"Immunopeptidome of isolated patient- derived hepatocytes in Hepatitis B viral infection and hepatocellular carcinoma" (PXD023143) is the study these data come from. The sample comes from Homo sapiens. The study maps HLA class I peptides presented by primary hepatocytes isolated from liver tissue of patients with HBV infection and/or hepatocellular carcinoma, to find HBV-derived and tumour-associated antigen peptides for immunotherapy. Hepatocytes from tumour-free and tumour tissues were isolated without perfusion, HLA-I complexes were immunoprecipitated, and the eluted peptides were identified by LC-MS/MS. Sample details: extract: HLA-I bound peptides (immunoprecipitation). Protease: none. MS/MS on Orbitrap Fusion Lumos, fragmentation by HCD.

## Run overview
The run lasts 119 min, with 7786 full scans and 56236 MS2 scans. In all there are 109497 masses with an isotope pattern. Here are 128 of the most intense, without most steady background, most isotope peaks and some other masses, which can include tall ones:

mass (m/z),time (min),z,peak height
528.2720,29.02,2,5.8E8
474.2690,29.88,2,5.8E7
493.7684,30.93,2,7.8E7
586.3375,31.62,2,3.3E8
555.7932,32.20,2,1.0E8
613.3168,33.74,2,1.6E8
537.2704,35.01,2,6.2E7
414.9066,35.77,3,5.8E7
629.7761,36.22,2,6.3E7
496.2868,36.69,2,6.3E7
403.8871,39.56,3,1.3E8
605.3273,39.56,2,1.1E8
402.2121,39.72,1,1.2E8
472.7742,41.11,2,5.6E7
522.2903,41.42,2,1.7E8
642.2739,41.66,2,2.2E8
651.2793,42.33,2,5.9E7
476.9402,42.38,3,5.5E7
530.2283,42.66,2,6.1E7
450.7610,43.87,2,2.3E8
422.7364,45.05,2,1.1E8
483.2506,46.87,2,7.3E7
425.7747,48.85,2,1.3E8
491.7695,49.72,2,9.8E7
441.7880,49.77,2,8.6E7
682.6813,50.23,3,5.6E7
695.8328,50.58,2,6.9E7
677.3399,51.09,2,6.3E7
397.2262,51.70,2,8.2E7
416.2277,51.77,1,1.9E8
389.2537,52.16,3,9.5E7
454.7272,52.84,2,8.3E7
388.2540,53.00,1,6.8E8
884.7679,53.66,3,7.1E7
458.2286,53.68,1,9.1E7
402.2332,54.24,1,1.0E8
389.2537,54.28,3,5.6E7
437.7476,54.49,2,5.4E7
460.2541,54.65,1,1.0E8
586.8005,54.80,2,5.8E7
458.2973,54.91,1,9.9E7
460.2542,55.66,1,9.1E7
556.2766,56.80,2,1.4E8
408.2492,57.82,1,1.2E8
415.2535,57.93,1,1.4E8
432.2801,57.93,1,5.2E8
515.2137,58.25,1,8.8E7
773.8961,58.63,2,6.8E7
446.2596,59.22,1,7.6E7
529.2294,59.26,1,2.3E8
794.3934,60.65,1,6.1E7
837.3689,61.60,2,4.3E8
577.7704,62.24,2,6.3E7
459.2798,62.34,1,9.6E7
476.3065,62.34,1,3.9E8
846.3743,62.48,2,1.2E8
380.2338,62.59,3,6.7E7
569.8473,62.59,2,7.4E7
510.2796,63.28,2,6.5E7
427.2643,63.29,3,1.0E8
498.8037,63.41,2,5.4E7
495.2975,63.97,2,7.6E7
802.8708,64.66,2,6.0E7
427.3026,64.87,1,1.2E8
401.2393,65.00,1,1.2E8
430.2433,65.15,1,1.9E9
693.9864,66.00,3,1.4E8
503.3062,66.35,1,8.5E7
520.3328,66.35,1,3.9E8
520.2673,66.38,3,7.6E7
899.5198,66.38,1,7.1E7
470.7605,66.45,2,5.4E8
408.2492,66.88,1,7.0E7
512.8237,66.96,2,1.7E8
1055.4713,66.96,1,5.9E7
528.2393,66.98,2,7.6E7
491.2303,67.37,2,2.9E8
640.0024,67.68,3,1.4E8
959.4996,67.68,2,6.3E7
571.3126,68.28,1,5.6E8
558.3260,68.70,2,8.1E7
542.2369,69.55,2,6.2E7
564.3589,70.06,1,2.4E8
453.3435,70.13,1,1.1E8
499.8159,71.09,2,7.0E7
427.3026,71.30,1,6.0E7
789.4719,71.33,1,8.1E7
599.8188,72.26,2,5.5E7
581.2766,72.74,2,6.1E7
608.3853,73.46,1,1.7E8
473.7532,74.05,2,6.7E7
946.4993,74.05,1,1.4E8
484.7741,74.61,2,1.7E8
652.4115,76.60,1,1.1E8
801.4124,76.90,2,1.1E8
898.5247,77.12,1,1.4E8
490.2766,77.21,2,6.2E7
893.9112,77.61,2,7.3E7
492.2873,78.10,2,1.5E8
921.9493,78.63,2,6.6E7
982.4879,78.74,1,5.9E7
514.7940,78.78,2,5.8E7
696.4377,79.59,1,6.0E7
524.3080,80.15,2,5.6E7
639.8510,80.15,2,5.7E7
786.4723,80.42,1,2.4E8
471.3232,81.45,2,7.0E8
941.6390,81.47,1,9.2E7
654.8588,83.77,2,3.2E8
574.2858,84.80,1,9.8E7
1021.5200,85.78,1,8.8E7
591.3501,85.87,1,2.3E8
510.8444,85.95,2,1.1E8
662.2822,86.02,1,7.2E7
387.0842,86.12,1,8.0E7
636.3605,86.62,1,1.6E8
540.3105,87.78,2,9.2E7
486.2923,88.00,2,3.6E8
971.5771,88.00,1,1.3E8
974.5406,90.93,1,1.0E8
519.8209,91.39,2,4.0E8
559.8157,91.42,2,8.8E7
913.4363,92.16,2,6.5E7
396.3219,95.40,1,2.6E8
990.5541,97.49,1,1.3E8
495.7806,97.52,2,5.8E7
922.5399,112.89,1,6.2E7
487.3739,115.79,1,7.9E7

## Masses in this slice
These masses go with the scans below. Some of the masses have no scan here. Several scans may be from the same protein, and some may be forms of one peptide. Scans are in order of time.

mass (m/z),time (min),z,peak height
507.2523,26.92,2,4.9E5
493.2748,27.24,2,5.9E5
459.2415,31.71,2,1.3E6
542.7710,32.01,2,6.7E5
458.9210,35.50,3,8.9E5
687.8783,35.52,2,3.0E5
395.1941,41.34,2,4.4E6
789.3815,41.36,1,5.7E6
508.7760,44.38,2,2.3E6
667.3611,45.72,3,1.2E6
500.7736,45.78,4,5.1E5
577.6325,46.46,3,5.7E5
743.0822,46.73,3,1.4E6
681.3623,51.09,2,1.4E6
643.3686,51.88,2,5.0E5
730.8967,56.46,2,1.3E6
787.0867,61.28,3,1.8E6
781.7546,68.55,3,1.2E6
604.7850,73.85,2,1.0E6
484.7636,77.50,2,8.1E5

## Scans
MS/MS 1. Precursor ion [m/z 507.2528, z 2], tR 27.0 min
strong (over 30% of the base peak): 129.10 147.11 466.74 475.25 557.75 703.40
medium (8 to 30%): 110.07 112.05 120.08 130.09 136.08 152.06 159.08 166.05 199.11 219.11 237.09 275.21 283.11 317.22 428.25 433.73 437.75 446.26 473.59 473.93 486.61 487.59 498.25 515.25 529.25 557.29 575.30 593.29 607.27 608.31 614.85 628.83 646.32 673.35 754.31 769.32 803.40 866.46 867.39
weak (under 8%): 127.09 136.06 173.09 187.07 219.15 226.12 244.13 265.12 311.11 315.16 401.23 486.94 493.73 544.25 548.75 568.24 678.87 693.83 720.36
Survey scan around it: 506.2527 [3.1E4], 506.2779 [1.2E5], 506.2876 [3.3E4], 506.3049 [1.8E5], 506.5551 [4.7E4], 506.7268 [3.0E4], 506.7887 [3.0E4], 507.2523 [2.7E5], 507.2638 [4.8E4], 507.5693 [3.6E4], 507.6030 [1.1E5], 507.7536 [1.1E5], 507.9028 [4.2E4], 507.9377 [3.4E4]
Top hit: M[Oxidation]YKEEGLK, 0.99
Protein: Solute carrier family 25 member 3 (SLC25A3, Q00325)
Peak labels:
129.10	y1-18
130.09	y1-17
136.08	immonium Y
147.11	y1
283.11	a2
311.11	b2
317.22	y3
428.25	y4-18
433.73	y7(2+)
446.26	y4
475.25	precursor-64(2+)
498.25	precursor-18(2+)
557.29	y5-18
568.24	b4
575.30	y5
703.40	y6
754.31	b6
866.46	y7
867.39	b7

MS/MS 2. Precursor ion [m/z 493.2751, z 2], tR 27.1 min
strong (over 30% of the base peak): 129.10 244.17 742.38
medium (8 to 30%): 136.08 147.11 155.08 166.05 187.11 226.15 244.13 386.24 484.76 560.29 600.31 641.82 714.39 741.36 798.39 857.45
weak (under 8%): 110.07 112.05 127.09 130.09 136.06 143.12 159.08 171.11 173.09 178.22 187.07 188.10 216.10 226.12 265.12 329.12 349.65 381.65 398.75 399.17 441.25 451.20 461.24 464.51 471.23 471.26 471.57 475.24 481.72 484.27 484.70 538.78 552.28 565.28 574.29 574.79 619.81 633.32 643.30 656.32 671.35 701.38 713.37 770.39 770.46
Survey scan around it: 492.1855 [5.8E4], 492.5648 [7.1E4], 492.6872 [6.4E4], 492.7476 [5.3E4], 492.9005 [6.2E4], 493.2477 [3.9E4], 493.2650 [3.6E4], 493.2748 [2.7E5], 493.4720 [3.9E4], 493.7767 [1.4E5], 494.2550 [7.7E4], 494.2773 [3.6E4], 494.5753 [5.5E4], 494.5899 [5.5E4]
Top hit: NTLRDAAPK, 0.90
Protein: Solute carrier family 25 member 3 (SLC25A3, Q00325)
Peak labels:
129.10	y1-18
130.09	y1-17
147.11	y1
159.08	int DA-28
187.07	int DA
188.10	a2
216.10	b2
226.15	y2-18
244.17	y2
386.24	y4
484.27	precursor-18(2+)
484.76	precursor-17(2+)
600.31	b5
671.35	b6
714.39	a7
742.38	b7
770.46	y7

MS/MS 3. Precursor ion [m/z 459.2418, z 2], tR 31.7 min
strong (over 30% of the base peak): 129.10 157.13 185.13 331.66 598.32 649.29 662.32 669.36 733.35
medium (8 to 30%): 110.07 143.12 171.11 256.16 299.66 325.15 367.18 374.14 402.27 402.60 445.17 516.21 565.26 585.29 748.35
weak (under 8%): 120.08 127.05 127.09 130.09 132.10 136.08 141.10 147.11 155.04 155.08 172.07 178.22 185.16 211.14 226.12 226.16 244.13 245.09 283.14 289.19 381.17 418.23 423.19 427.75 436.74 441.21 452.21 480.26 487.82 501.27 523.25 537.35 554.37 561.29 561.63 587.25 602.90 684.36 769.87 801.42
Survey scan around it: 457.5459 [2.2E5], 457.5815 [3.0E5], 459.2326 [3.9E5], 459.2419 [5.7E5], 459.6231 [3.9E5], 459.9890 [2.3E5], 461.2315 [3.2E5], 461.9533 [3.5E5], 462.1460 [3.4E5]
Top hit: ALAPM[Oxidation]EAAK, 0.99
Protein: Solute carrier family 25 member 3 (SLC25A3, Q00325)
Peak labels:
129.10	y1-18
130.09	y1-17
147.11	y1
157.13	a2
185.13	b2
245.09	int PM[Oxidation]
256.16	b3
283.14	y5(2+)
289.19	y3
299.66	y6-64(2+)
331.66	y6(2+)
367.18	y7(2+)
374.14	int PM[Oxidation]E
418.23	y4
445.17	int APM[Oxidation]E
501.27	y5-64
516.21	int PM[Oxidation]EAA
565.26	y5
598.32	y6-64
662.32	y6
669.36	y7-64
733.35	y7

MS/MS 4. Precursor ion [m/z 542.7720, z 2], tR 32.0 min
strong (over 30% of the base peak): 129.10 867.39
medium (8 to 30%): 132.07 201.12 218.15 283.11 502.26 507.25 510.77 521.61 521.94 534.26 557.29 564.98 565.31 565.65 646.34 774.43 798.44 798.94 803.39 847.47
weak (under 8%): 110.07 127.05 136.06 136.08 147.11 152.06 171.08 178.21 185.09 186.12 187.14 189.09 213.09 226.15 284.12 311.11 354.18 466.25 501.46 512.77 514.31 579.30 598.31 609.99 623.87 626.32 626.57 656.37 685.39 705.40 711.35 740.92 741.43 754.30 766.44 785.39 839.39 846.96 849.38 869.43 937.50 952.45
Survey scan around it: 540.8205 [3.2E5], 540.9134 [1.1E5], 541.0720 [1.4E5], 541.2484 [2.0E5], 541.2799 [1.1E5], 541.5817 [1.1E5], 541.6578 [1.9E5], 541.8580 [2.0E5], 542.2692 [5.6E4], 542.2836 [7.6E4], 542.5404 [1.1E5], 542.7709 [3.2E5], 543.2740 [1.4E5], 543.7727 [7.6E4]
Relative to scan 1, the neutral mass is about 71.04 Da heavier. Shared peaks include that scan's b2, b6 and b7. Shifted by that mass: scan 1's y1 to 218.15 (y2 here), y5 to 646.34 (y6 here), y6 to 774.43 (y7 here), y7 to 937.50 (y8 here).
Top hit: M[Oxidation]YKEEGLKA, 0.99
Protein: Solute carrier family 25 member 3 (SLC25A3, Q00325)
Peak labels:
136.08	immonium Y
201.12	y2-17
218.15	y2
283.11	a2
311.11	b2
510.77	precursor-64(2+)
534.26	precursor-17(2+)
646.34	y6
754.30	b6
774.43	y7
803.39	b7-64
839.39	a7
849.38	b7-18
867.39	b7
937.50	y8

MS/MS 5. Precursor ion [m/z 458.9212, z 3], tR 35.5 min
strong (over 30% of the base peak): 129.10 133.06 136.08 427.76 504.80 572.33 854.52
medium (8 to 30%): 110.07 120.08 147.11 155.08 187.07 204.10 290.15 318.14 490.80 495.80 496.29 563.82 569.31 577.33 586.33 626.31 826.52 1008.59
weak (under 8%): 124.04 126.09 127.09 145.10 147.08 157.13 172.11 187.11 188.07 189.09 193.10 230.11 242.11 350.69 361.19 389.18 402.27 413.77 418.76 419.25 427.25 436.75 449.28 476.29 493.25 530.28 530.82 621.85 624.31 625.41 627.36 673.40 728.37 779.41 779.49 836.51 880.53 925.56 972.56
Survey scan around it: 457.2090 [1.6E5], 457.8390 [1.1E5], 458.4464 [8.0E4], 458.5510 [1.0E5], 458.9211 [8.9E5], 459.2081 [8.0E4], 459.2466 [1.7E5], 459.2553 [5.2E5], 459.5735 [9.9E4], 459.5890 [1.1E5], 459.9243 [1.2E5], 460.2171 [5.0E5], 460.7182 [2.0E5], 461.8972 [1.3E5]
Top hit: KVRIQTQPGYAN, 0.99
Protein: Solute carrier family 25 member 3 (SLC25A3, Q00325)
Peak labels:
127.09	int PG-28
133.06	y1
136.08	immonium Y
155.08	int PG
187.07	y2-17
204.10	y2
230.11	int QT
318.14	int PGY
389.18	int PGYA
418.76	b7-18(2+)
419.25	b7-17(2+)
427.76	b7(2+)
476.29	b8(2+)
495.80	b9-18(2+)
496.29	b9-17(2+)
504.80	b9(2+)
577.33	b10-18(2+)
586.33	b10(2+)
621.85	b11(2+)
625.41	b5
826.52	a7
836.51	b7-18
854.52	b7
1008.59	b9

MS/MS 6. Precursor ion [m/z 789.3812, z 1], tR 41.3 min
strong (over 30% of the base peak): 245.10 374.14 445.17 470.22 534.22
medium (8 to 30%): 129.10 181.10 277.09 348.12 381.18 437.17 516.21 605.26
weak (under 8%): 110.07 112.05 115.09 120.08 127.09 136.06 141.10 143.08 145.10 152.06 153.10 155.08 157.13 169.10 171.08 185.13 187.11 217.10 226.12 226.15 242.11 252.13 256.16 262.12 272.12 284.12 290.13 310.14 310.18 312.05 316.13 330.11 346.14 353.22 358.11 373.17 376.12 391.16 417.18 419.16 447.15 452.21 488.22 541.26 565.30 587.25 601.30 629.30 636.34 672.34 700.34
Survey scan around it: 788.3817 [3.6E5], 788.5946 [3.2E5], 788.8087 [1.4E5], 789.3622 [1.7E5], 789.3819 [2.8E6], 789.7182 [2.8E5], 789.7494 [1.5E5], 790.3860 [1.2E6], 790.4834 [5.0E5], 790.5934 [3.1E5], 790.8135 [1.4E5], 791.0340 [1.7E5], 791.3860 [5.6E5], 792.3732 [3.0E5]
Compared with scan 3, the neutral mass is about 128.10 Da lighter. Shared peaks include that scan's b2 and b3. Moved by the same mass: scan 3's y4 to 290.13 (y3 here), y5 to 437.17 (y4 here), y6 to 534.22 (y5 here), y7 to 605.26 (y6 here).
Top hit: ALAPM[Oxidation]EAA, 0.99
Protein: Solute carrier family 25 member 3 (SLC25A3, Q00325)
Peak labels:
143.08	y2-18
157.13	a2
185.13	b2
256.16	b3
272.12	y3-18
290.13	y3
316.13	int APM[Oxidation]
330.11	int M[Oxidation]EA-18
348.12	int M[Oxidation]EA
353.22	b4
373.17	y4-64
374.14	int PM[Oxidation]E
419.16	y4-18
437.17	y4
445.17	int APM[Oxidation]E
470.22	y5-64
516.21	y5-18
534.22	y5
541.26	y6-64
565.30	b6-64
587.25	y6-18
601.30	a6
605.26	y6
629.30	b6
636.34	b7-64
672.34	a7
700.34	b7

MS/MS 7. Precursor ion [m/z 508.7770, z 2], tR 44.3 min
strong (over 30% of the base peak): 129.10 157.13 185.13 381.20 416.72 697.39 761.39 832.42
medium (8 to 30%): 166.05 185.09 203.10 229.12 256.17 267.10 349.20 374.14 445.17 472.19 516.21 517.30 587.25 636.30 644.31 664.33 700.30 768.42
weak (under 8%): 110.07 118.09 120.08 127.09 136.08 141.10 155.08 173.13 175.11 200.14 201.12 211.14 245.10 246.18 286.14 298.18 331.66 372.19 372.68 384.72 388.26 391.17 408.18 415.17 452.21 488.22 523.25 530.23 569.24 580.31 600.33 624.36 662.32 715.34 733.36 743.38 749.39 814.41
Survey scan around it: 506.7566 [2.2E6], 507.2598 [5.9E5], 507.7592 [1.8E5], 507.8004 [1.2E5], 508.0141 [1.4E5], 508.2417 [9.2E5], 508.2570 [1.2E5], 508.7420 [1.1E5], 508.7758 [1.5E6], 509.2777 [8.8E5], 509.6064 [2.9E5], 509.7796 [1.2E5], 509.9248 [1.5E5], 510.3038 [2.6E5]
Relative to scan 3, the neutral mass is about 99.07 Da heavier. The peaks in common include that scan's b2 and b3. Moved by the same mass: that scan's y1 to 246.18 (y2 here), y3 to 388.26 (y4 here), y4 to 517.30 (y5 here), y5 to 664.33 (y6 here), y6 to 761.39 (y7 here).
Top hit: ALAPM[Oxidation]EAAKV, 0.99
Protein: Solute carrier family 25 member 3 (SLC25A3, Q00325)
Peak labels:
118.09	y1
157.13	a2
185.13	b2
200.14	int AK
245.10	int PM[Oxidation]
246.18	y2
256.17	b3
349.20	y7-64(2+)
372.19	y7-18(2+)
372.68	y7-17(2+)
374.14	int PM[Oxidation]E
381.20	y7(2+)
384.72	y8-64(2+)
388.26	y4
416.72	y8(2+)
445.17	int APM[Oxidation]E
516.21	int PM[Oxidation]EAA
517.30	y5
600.33	y6-64
644.31	int PM[Oxidation]EAAK
664.33	y6
697.39	y7-64
743.38	y7-18
761.39	y7
768.42	y8-64
814.41	y8-18
832.42	y8

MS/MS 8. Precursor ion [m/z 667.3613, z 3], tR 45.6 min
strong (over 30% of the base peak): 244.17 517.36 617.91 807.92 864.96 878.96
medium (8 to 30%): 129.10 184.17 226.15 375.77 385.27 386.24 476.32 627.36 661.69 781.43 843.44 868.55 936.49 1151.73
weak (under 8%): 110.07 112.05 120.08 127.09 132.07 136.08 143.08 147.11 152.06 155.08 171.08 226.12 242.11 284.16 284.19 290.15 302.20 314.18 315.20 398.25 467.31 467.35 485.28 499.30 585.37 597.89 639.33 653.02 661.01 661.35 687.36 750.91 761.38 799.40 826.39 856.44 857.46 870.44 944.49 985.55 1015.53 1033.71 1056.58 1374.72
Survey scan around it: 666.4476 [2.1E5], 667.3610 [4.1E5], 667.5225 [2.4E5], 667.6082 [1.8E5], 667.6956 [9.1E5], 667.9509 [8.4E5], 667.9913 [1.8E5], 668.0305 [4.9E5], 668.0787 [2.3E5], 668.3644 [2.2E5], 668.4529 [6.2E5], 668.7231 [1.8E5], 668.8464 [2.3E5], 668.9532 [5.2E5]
Against scan 2, this peptide measures about 1014.53 Da heavier. Shared peaks include scan 2's y1, y2 and y4.
Top hit: RIQTQPGYANTLRDAAPK, 0.99
Protein: Solute carrier family 25 member 3 (SLC25A3, Q00325)
Peak labels:
127.09	b2-17(2+)
129.10	y1-18
136.08	immonium Y
143.08	int AA
147.11	y1
155.08	int PG
226.12	int QP
226.15	y2-18
244.17	y2
314.18	b5(2+)
315.20	y3
386.24	y4
398.25	b3
485.28	int NTLR
499.30	b4
627.36	b5
661.35	precursor-18(3+)
661.69	precursor-17(3+)
687.36	y13(2+)
781.43	b7
799.40	b14-17(2+)
807.92	b14(2+)
843.44	b15(2+)
870.44	b16-17(2+)
878.96	b16(2+)
944.49	b8
985.55	y9
1015.53	b9
1056.58	y10

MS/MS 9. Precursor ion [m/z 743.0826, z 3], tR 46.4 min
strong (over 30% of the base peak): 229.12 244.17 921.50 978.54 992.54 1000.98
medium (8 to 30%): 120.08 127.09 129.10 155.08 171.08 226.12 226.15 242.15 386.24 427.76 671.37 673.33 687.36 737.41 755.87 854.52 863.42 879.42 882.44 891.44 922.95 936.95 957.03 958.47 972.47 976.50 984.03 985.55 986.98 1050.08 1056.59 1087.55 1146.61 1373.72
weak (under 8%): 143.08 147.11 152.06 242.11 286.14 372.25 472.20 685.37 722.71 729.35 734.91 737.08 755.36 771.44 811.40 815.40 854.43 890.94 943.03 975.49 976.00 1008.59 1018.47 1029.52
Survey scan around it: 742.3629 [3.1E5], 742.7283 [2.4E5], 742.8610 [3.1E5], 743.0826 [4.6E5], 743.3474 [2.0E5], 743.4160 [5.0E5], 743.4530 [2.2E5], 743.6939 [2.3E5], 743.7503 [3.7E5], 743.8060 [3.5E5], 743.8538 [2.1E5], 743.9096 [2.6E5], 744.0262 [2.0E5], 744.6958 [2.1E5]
Relative to scan 8, the neutral mass is about 227.16 Da heavier. Shared peaks include scan 8's y1, y2, y4, y9, y10 and y13(2+). Moved by the same mass, divided by the ion's charge: scan 8's b5 to 854.52 (b7 here), b5(2+) to 427.76 (b7(2+) here), b7 to 1008.59 (b9 here), b14(2+) to 921.50 (b16(2+) here), b15(2+) to 957.03 (b17(2+) here).
Top hit: KVRIQTQPGYANTLRDAAPK, 0.90
Protein: Solute carrier family 25 member 3 (SLC25A3, Q00325)
Peak labels:
129.10	y1-18
147.11	y1
226.15	y2-18
244.17	y2
386.24	y4
427.76	b7(2+)
687.36	y13(2+)
737.08	precursor-18(3+)
737.41	precursor-17(3+)
854.52	b7
921.50	b16(2+)
957.03	b17(2+)
984.03	b18-17(2+)
985.55	y9
992.54	b18(2+)
1008.59	b9
1050.08	y19(2+)
1056.59	y10
1373.72	y13

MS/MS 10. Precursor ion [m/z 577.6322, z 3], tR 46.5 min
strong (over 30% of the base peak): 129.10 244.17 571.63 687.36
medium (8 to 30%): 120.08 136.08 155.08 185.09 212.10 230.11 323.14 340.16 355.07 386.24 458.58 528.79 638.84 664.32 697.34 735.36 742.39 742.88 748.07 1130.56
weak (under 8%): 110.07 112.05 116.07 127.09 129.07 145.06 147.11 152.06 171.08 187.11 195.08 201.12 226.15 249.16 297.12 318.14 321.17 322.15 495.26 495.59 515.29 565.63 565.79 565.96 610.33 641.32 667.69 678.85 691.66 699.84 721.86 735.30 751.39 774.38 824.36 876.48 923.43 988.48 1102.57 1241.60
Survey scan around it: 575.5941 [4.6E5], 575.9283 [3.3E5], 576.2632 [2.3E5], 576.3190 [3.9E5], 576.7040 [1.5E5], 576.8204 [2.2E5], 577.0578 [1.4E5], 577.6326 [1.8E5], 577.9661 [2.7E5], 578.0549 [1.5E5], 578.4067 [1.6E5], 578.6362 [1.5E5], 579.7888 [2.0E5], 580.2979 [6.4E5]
Relative to scan 8, this peptide measures about 269.19 Da lighter. The peaks in common include scan 8's y1, y2, y4 and y13(2+). Moved by the same mass: that scan's b4 to 230.11 (b2 here).
Top hit: QTQPGYANTLRDAAPK, 0.99
Protein: Solute carrier family 25 member 3 (SLC25A3, Q00325)
Peak labels:
127.09	int PG-28
129.10	y1-18
136.08	immonium Y
147.11	y1
155.08	int PG
212.10	b2-18
226.15	y2-18
230.11	b2
244.17	y2
318.14	int PGY
340.16	b3-18
386.24	y4
458.58	y13(3+)
528.79	y10(2+)
571.63	precursor-18(3+)
610.33	y11(2+)
638.84	y12(2+)
664.32	b12-18(2+)
678.85	y13-17(2+)
687.36	y13(2+)
699.84	b13-18(2+)
735.36	b14-18(2+)
742.39	y14-18(2+)
742.88	y14-17(2+)
751.39	y14(2+)

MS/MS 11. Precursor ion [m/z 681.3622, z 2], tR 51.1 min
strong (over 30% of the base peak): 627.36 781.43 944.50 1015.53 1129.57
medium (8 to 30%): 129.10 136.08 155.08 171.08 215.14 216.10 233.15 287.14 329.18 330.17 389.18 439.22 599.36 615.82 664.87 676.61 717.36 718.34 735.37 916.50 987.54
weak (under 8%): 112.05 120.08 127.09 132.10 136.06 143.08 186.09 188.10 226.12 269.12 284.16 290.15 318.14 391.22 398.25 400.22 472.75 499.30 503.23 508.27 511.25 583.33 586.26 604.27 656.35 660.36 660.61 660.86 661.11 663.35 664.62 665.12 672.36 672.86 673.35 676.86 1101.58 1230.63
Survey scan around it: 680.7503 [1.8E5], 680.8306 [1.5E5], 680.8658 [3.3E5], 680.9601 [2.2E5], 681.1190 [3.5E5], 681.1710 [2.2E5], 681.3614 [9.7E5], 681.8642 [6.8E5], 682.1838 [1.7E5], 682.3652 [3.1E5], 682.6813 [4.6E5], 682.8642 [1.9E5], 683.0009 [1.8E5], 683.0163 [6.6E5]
Compared with scan 8, this peptide measures about 638.35 Da lighter. Shared peaks include that scan's b3, b4, b5, b7, b8 and b9.
Top hit: RIQTQPGYANTL, 0.99
Protein: Solute carrier family 25 member 3 (SLC25A3, Q00325)
Peak labels:
127.09	int PG-28
132.10	y1
136.08	immonium Y
155.08	int PG
186.09	int AN
188.10	int NT-28
215.14	y2-18
216.10	int NT
226.12	int QP
233.15	y2
269.12	int ANT-18
287.14	int ANT
318.14	int PGY
329.18	y3-18
330.17	y3-17
389.18	int PGYA
391.22	b7(2+)
398.25	b3
400.22	y4-18
472.75	b8(2+)
499.30	b4
503.23	int PGYAN
508.27	b9(2+)
599.36	a5
604.27	int PGYANT
615.82	b11(2+)
627.36	b5
672.36	precursor-18(2+)
717.36	y7-18
718.34	y7-17
735.37	y7
781.43	b7
916.50	a8
944.50	b8
987.54	a9
1015.53	b9
1101.58	a10
1129.57	b10
1230.63	b11

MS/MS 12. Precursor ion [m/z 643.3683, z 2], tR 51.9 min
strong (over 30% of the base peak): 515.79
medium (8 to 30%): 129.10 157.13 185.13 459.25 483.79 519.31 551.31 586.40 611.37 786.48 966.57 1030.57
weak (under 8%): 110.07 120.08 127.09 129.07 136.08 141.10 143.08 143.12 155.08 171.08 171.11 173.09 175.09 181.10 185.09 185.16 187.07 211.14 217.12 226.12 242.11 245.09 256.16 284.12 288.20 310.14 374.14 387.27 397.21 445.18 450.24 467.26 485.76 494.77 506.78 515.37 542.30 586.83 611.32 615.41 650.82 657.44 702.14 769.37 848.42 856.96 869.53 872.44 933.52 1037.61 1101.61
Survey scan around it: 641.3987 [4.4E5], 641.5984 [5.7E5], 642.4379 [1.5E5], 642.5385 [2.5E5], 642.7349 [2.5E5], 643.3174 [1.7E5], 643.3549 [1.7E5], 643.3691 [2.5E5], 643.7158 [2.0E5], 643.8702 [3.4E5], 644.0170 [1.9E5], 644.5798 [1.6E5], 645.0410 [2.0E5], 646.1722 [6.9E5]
Compared with scan 7, this peptide measures about 269.18 Da heavier. Recurring here: scan 7's b2 and b3. Shifted by that mass: scan 7's y1 to 387.27 (y3 here), y2 to 515.37 (y4 here), y4 to 657.44 (y6 here), y5 to 786.48 (y7 here), y6 to 933.52 (y8 here).
Top hit: ALAPM[Oxidation]EAAKVRI, 0.99
Protein: Solute carrier family 25 member 3 (SLC25A3, Q00325)
Peak labels:
143.08	int AA
157.13	a2
185.13	b2
245.09	int PM[Oxidation]
256.16	b3
288.20	y2
374.14	int PM[Oxidation]E
387.27	y3
445.18	int APM[Oxidation]E
467.26	y8(2+)
483.79	y9-64(2+)
506.78	y9-18(2+)
515.37	y4
515.79	y9(2+)
519.31	y10-64(2+)
542.30	y10-18(2+)
551.31	y10(2+)
586.40	y5
611.37	precursor-64(2+)
657.44	y6
786.48	y7
933.52	y8
966.57	y9-64
1030.57	y9
1037.61	y10-64
1101.61	y10

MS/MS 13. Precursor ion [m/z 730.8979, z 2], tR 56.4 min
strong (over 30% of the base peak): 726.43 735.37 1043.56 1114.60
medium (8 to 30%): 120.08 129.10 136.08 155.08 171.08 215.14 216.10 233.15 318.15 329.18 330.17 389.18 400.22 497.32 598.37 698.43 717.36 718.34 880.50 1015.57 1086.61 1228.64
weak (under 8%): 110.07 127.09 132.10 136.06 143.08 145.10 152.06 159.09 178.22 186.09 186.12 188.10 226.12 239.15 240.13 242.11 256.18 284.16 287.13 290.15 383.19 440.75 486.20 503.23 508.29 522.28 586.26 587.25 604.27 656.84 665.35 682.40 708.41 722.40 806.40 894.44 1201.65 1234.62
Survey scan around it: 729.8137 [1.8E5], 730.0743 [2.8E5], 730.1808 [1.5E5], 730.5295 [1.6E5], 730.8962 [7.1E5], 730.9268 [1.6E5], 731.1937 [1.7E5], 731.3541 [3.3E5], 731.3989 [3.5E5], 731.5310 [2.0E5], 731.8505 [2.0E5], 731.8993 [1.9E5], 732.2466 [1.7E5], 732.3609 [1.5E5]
Against scan 11, the neutral mass is about 99.07 Da heavier. Recurring here: that scan's y1, y2 and y7. Moved by the same mass, divided by the ion's charge: scan 11's b3 to 497.32 (b4 here), b4 to 598.37 (b5 here), b5 to 726.43 (b6 here), b7 to 880.50 (b8 here), b7(2+) to 440.75 (b8(2+) here).
Top hit: VRIQTQPGYANTL, 0.99
Protein: Solute carrier family 25 member 3 (SLC25A3, Q00325)
Peak labels:
127.09	int PG-28
132.10	y1
136.08	immonium Y
155.08	int PG
186.09	int AN
188.10	int NT-28
215.14	y2-18
216.10	int NT
226.12	int QP
233.15	y2
239.15	b2-17
256.18	b2
287.13	int ANT
318.15	int PGY
329.18	y3-18
330.17	y3-17
389.18	int PGYA
400.22	y4-18
440.75	b8(2+)
497.32	b4
503.23	int PGYAN
522.28	b9(2+)
598.37	b5
604.27	int PGYANT
656.84	b12-17(2+)
665.35	b12(2+)
698.43	a6
708.41	b6-18
717.36	y7-18
718.34	y7-17
726.43	b6
735.37	y7
880.50	b8
1015.57	a9
1043.56	b9
1086.61	a10
1114.60	b10
1228.64	b11

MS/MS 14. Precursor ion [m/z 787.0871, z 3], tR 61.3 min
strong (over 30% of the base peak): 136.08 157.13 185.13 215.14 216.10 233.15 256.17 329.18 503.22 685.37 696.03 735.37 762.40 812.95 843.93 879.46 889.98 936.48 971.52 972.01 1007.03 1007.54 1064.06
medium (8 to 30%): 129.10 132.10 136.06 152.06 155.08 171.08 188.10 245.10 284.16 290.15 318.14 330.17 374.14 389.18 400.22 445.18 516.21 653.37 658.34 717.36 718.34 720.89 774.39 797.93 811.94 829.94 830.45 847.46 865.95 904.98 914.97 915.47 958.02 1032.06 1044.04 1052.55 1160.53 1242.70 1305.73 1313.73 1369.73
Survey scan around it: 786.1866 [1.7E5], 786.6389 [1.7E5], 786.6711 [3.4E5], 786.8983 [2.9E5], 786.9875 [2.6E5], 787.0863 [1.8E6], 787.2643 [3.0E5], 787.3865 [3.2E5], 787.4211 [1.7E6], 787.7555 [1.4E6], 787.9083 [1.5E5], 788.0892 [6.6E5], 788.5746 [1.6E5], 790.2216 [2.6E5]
Against scan 12, the neutral mass is about 1073.52 Da heavier. Recurring here: that scan's b2 and b3. Shifted by that mass, divided by the ion's charge: scan 12's y9(2+) to 1052.55 (y19(2+) here).
Top hit: ALAPM[Oxidation]EAAKVRIQTQPGYANTL, 0.90
Protein: Solute carrier family 25 member 3 (SLC25A3, Q00325)
Peak labels:
132.10	y1
136.08	immonium Y
155.08	int PG
157.13	a2
185.13	b2
188.10	int NT-28
215.14	y2-18
216.10	int NT
233.15	y2
245.10	int PM[Oxidation]
256.17	b3
318.14	int PGY
329.18	y3-18
330.17	y3-17
374.14	int PM[Oxidation]E
389.18	int PGYA
400.22	y4-18
445.18	int APM[Oxidation]E
503.22	int PGYAN
516.21	int PM[Oxidation]EAA
717.36	y7-18
718.34	y7-17
735.37	y7
812.95	b15(2+)
889.98	b17(2+)
971.52	b18(2+)
972.01	b18(2+) iso1
1007.03	b19(2+)
1007.54	b19(2+) iso1
1044.04	y19-17(2+)
1052.55	y19(2+)
1064.06	b20(2+)

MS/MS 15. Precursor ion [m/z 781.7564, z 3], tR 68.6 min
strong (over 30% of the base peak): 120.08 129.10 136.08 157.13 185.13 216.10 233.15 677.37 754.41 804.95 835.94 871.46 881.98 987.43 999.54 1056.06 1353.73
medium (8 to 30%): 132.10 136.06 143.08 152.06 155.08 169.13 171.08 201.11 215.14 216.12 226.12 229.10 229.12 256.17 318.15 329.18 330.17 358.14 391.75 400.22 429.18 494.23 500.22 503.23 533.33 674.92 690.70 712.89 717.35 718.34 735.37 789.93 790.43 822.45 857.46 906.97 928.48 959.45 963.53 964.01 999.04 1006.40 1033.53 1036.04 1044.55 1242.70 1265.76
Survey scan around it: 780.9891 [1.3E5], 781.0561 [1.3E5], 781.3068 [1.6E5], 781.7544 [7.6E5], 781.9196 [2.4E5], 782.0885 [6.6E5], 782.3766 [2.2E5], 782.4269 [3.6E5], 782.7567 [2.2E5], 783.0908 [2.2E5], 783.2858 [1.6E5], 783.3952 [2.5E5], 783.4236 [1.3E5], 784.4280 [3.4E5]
Relative to scan 14, this peptide measures about 15.99 Da lighter. Shared peaks include that scan's b2, b3, y1, y2 and y7. Shifted by that mass, divided by the ion's charge: that scan's b15(2+) to 804.95, b17(2+) to 881.98, b18(2+) to 963.53, b19(2+) to 999.04, b20(2+) to 1056.06.
Top hit: ALAPMEAAKVRIQTQPGYANTL, 0.90
Protein: Solute carrier family 25 member 3 (SLC25A3, Q00325)
Peak labels:
132.10	y1
136.08	immonium Y
157.13	a2
185.13	b2
215.14	y2-18
233.15	y2
256.17	b3
318.15	int PGY
329.18	y3-18
330.17	y3-17
358.14	int PME
400.22	y4-18
429.18	int APME
500.22	int PMEAA
503.23	int PGYAN
717.35	y7-18
718.34	y7-17
735.37	y7
804.95	b15(2+)
857.46	y16-17(2+)
881.98	b17(2+)
963.53	b18(2+)
999.04	b19(2+)
999.54	b19(2+) iso1
1036.04	y19-17(2+)
1044.55	y19(2+)
1056.06	b20(2+)

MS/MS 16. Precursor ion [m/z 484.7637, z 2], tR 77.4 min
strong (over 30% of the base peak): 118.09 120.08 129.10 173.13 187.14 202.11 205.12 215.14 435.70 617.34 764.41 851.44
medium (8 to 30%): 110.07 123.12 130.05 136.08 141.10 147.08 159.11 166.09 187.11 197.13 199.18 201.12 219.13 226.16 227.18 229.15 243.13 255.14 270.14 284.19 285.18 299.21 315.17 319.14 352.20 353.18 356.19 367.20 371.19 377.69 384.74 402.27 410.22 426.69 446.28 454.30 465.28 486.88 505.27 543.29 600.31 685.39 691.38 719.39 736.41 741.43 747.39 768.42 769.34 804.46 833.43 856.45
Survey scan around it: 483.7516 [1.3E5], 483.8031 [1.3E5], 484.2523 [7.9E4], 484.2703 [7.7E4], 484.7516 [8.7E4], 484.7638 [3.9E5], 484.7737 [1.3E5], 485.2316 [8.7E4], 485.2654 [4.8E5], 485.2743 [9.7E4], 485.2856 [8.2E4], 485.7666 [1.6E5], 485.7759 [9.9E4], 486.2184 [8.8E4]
Top hit: KGIFNGFSV, 0.99
Protein: Solute carrier family 25 member 3 (SLC25A3, Q00325)
Peak labels:
118.09	y1
120.08	immonium F
187.11	y2-18
205.12	y2
299.21	b3
319.14	int FNG
446.28	b4
543.29	b5-17
600.31	b6-17
617.34	b6
736.41	a7
747.39	b7-17
764.41	b7
833.43	b8-18
851.44	b8
Probably co-isolated: ITLHPELF, charge 2, m/z 485.27; its peaks: y1 166.09, b2 215.14, b4 465.28, y4 505.27, b6 691.38, b7 804.46, y7 856.45

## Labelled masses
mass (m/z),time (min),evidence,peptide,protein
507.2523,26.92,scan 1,M[Oxidation]YKEEGLK,SLC25A3
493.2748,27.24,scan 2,NTLRDAAPK,SLC25A3
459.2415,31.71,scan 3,ALAPM[Oxidation]EAAK,SLC25A3
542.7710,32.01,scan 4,M[Oxidation]YKEEGLKA,SLC25A3
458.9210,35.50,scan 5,KVRIQTQPGYAN,SLC25A3
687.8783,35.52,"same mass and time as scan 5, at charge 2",KVRIQTQPGYAN,SLC25A3
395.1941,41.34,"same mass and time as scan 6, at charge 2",ALAPM[Oxidation]EAA,SLC25A3
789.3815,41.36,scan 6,ALAPM[Oxidation]EAA,SLC25A3
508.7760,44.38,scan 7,ALAPM[Oxidation]EAAKV,SLC25A3
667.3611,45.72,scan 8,RIQTQPGYANTLRDAAPK,SLC25A3
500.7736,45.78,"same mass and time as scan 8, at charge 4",RIQTQPGYANTLRDAAPK,SLC25A3
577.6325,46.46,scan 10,QTQPGYANTLRDAAPK,SLC25A3
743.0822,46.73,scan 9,KVRIQTQPGYANTLRDAAPK,SLC25A3
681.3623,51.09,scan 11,RIQTQPGYANTL,SLC25A3
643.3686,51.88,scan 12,ALAPM[Oxidation]EAAKVRI,SLC25A3
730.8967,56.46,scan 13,VRIQTQPGYANTL,SLC25A3
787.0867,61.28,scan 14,ALAPM[Oxidation]EAAKVRIQTQPGYANTL,SLC25A3
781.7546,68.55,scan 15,ALAPMEAAKVRIQTQPGYANTL,SLC25A3
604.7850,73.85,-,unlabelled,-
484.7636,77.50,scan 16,KGIFNGFSV,SLC25A3

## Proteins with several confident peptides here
- Scans 1, 2, 3, 4, 5, 6, 7, 8, 9, 10, 11, 12, 13, 14, 15 and 16: 15 peptides of Solute carrier family 25 member 3 (SLC25A3, Q00325). These scans cover residues 101-109 and 179-215 of its 362 residues.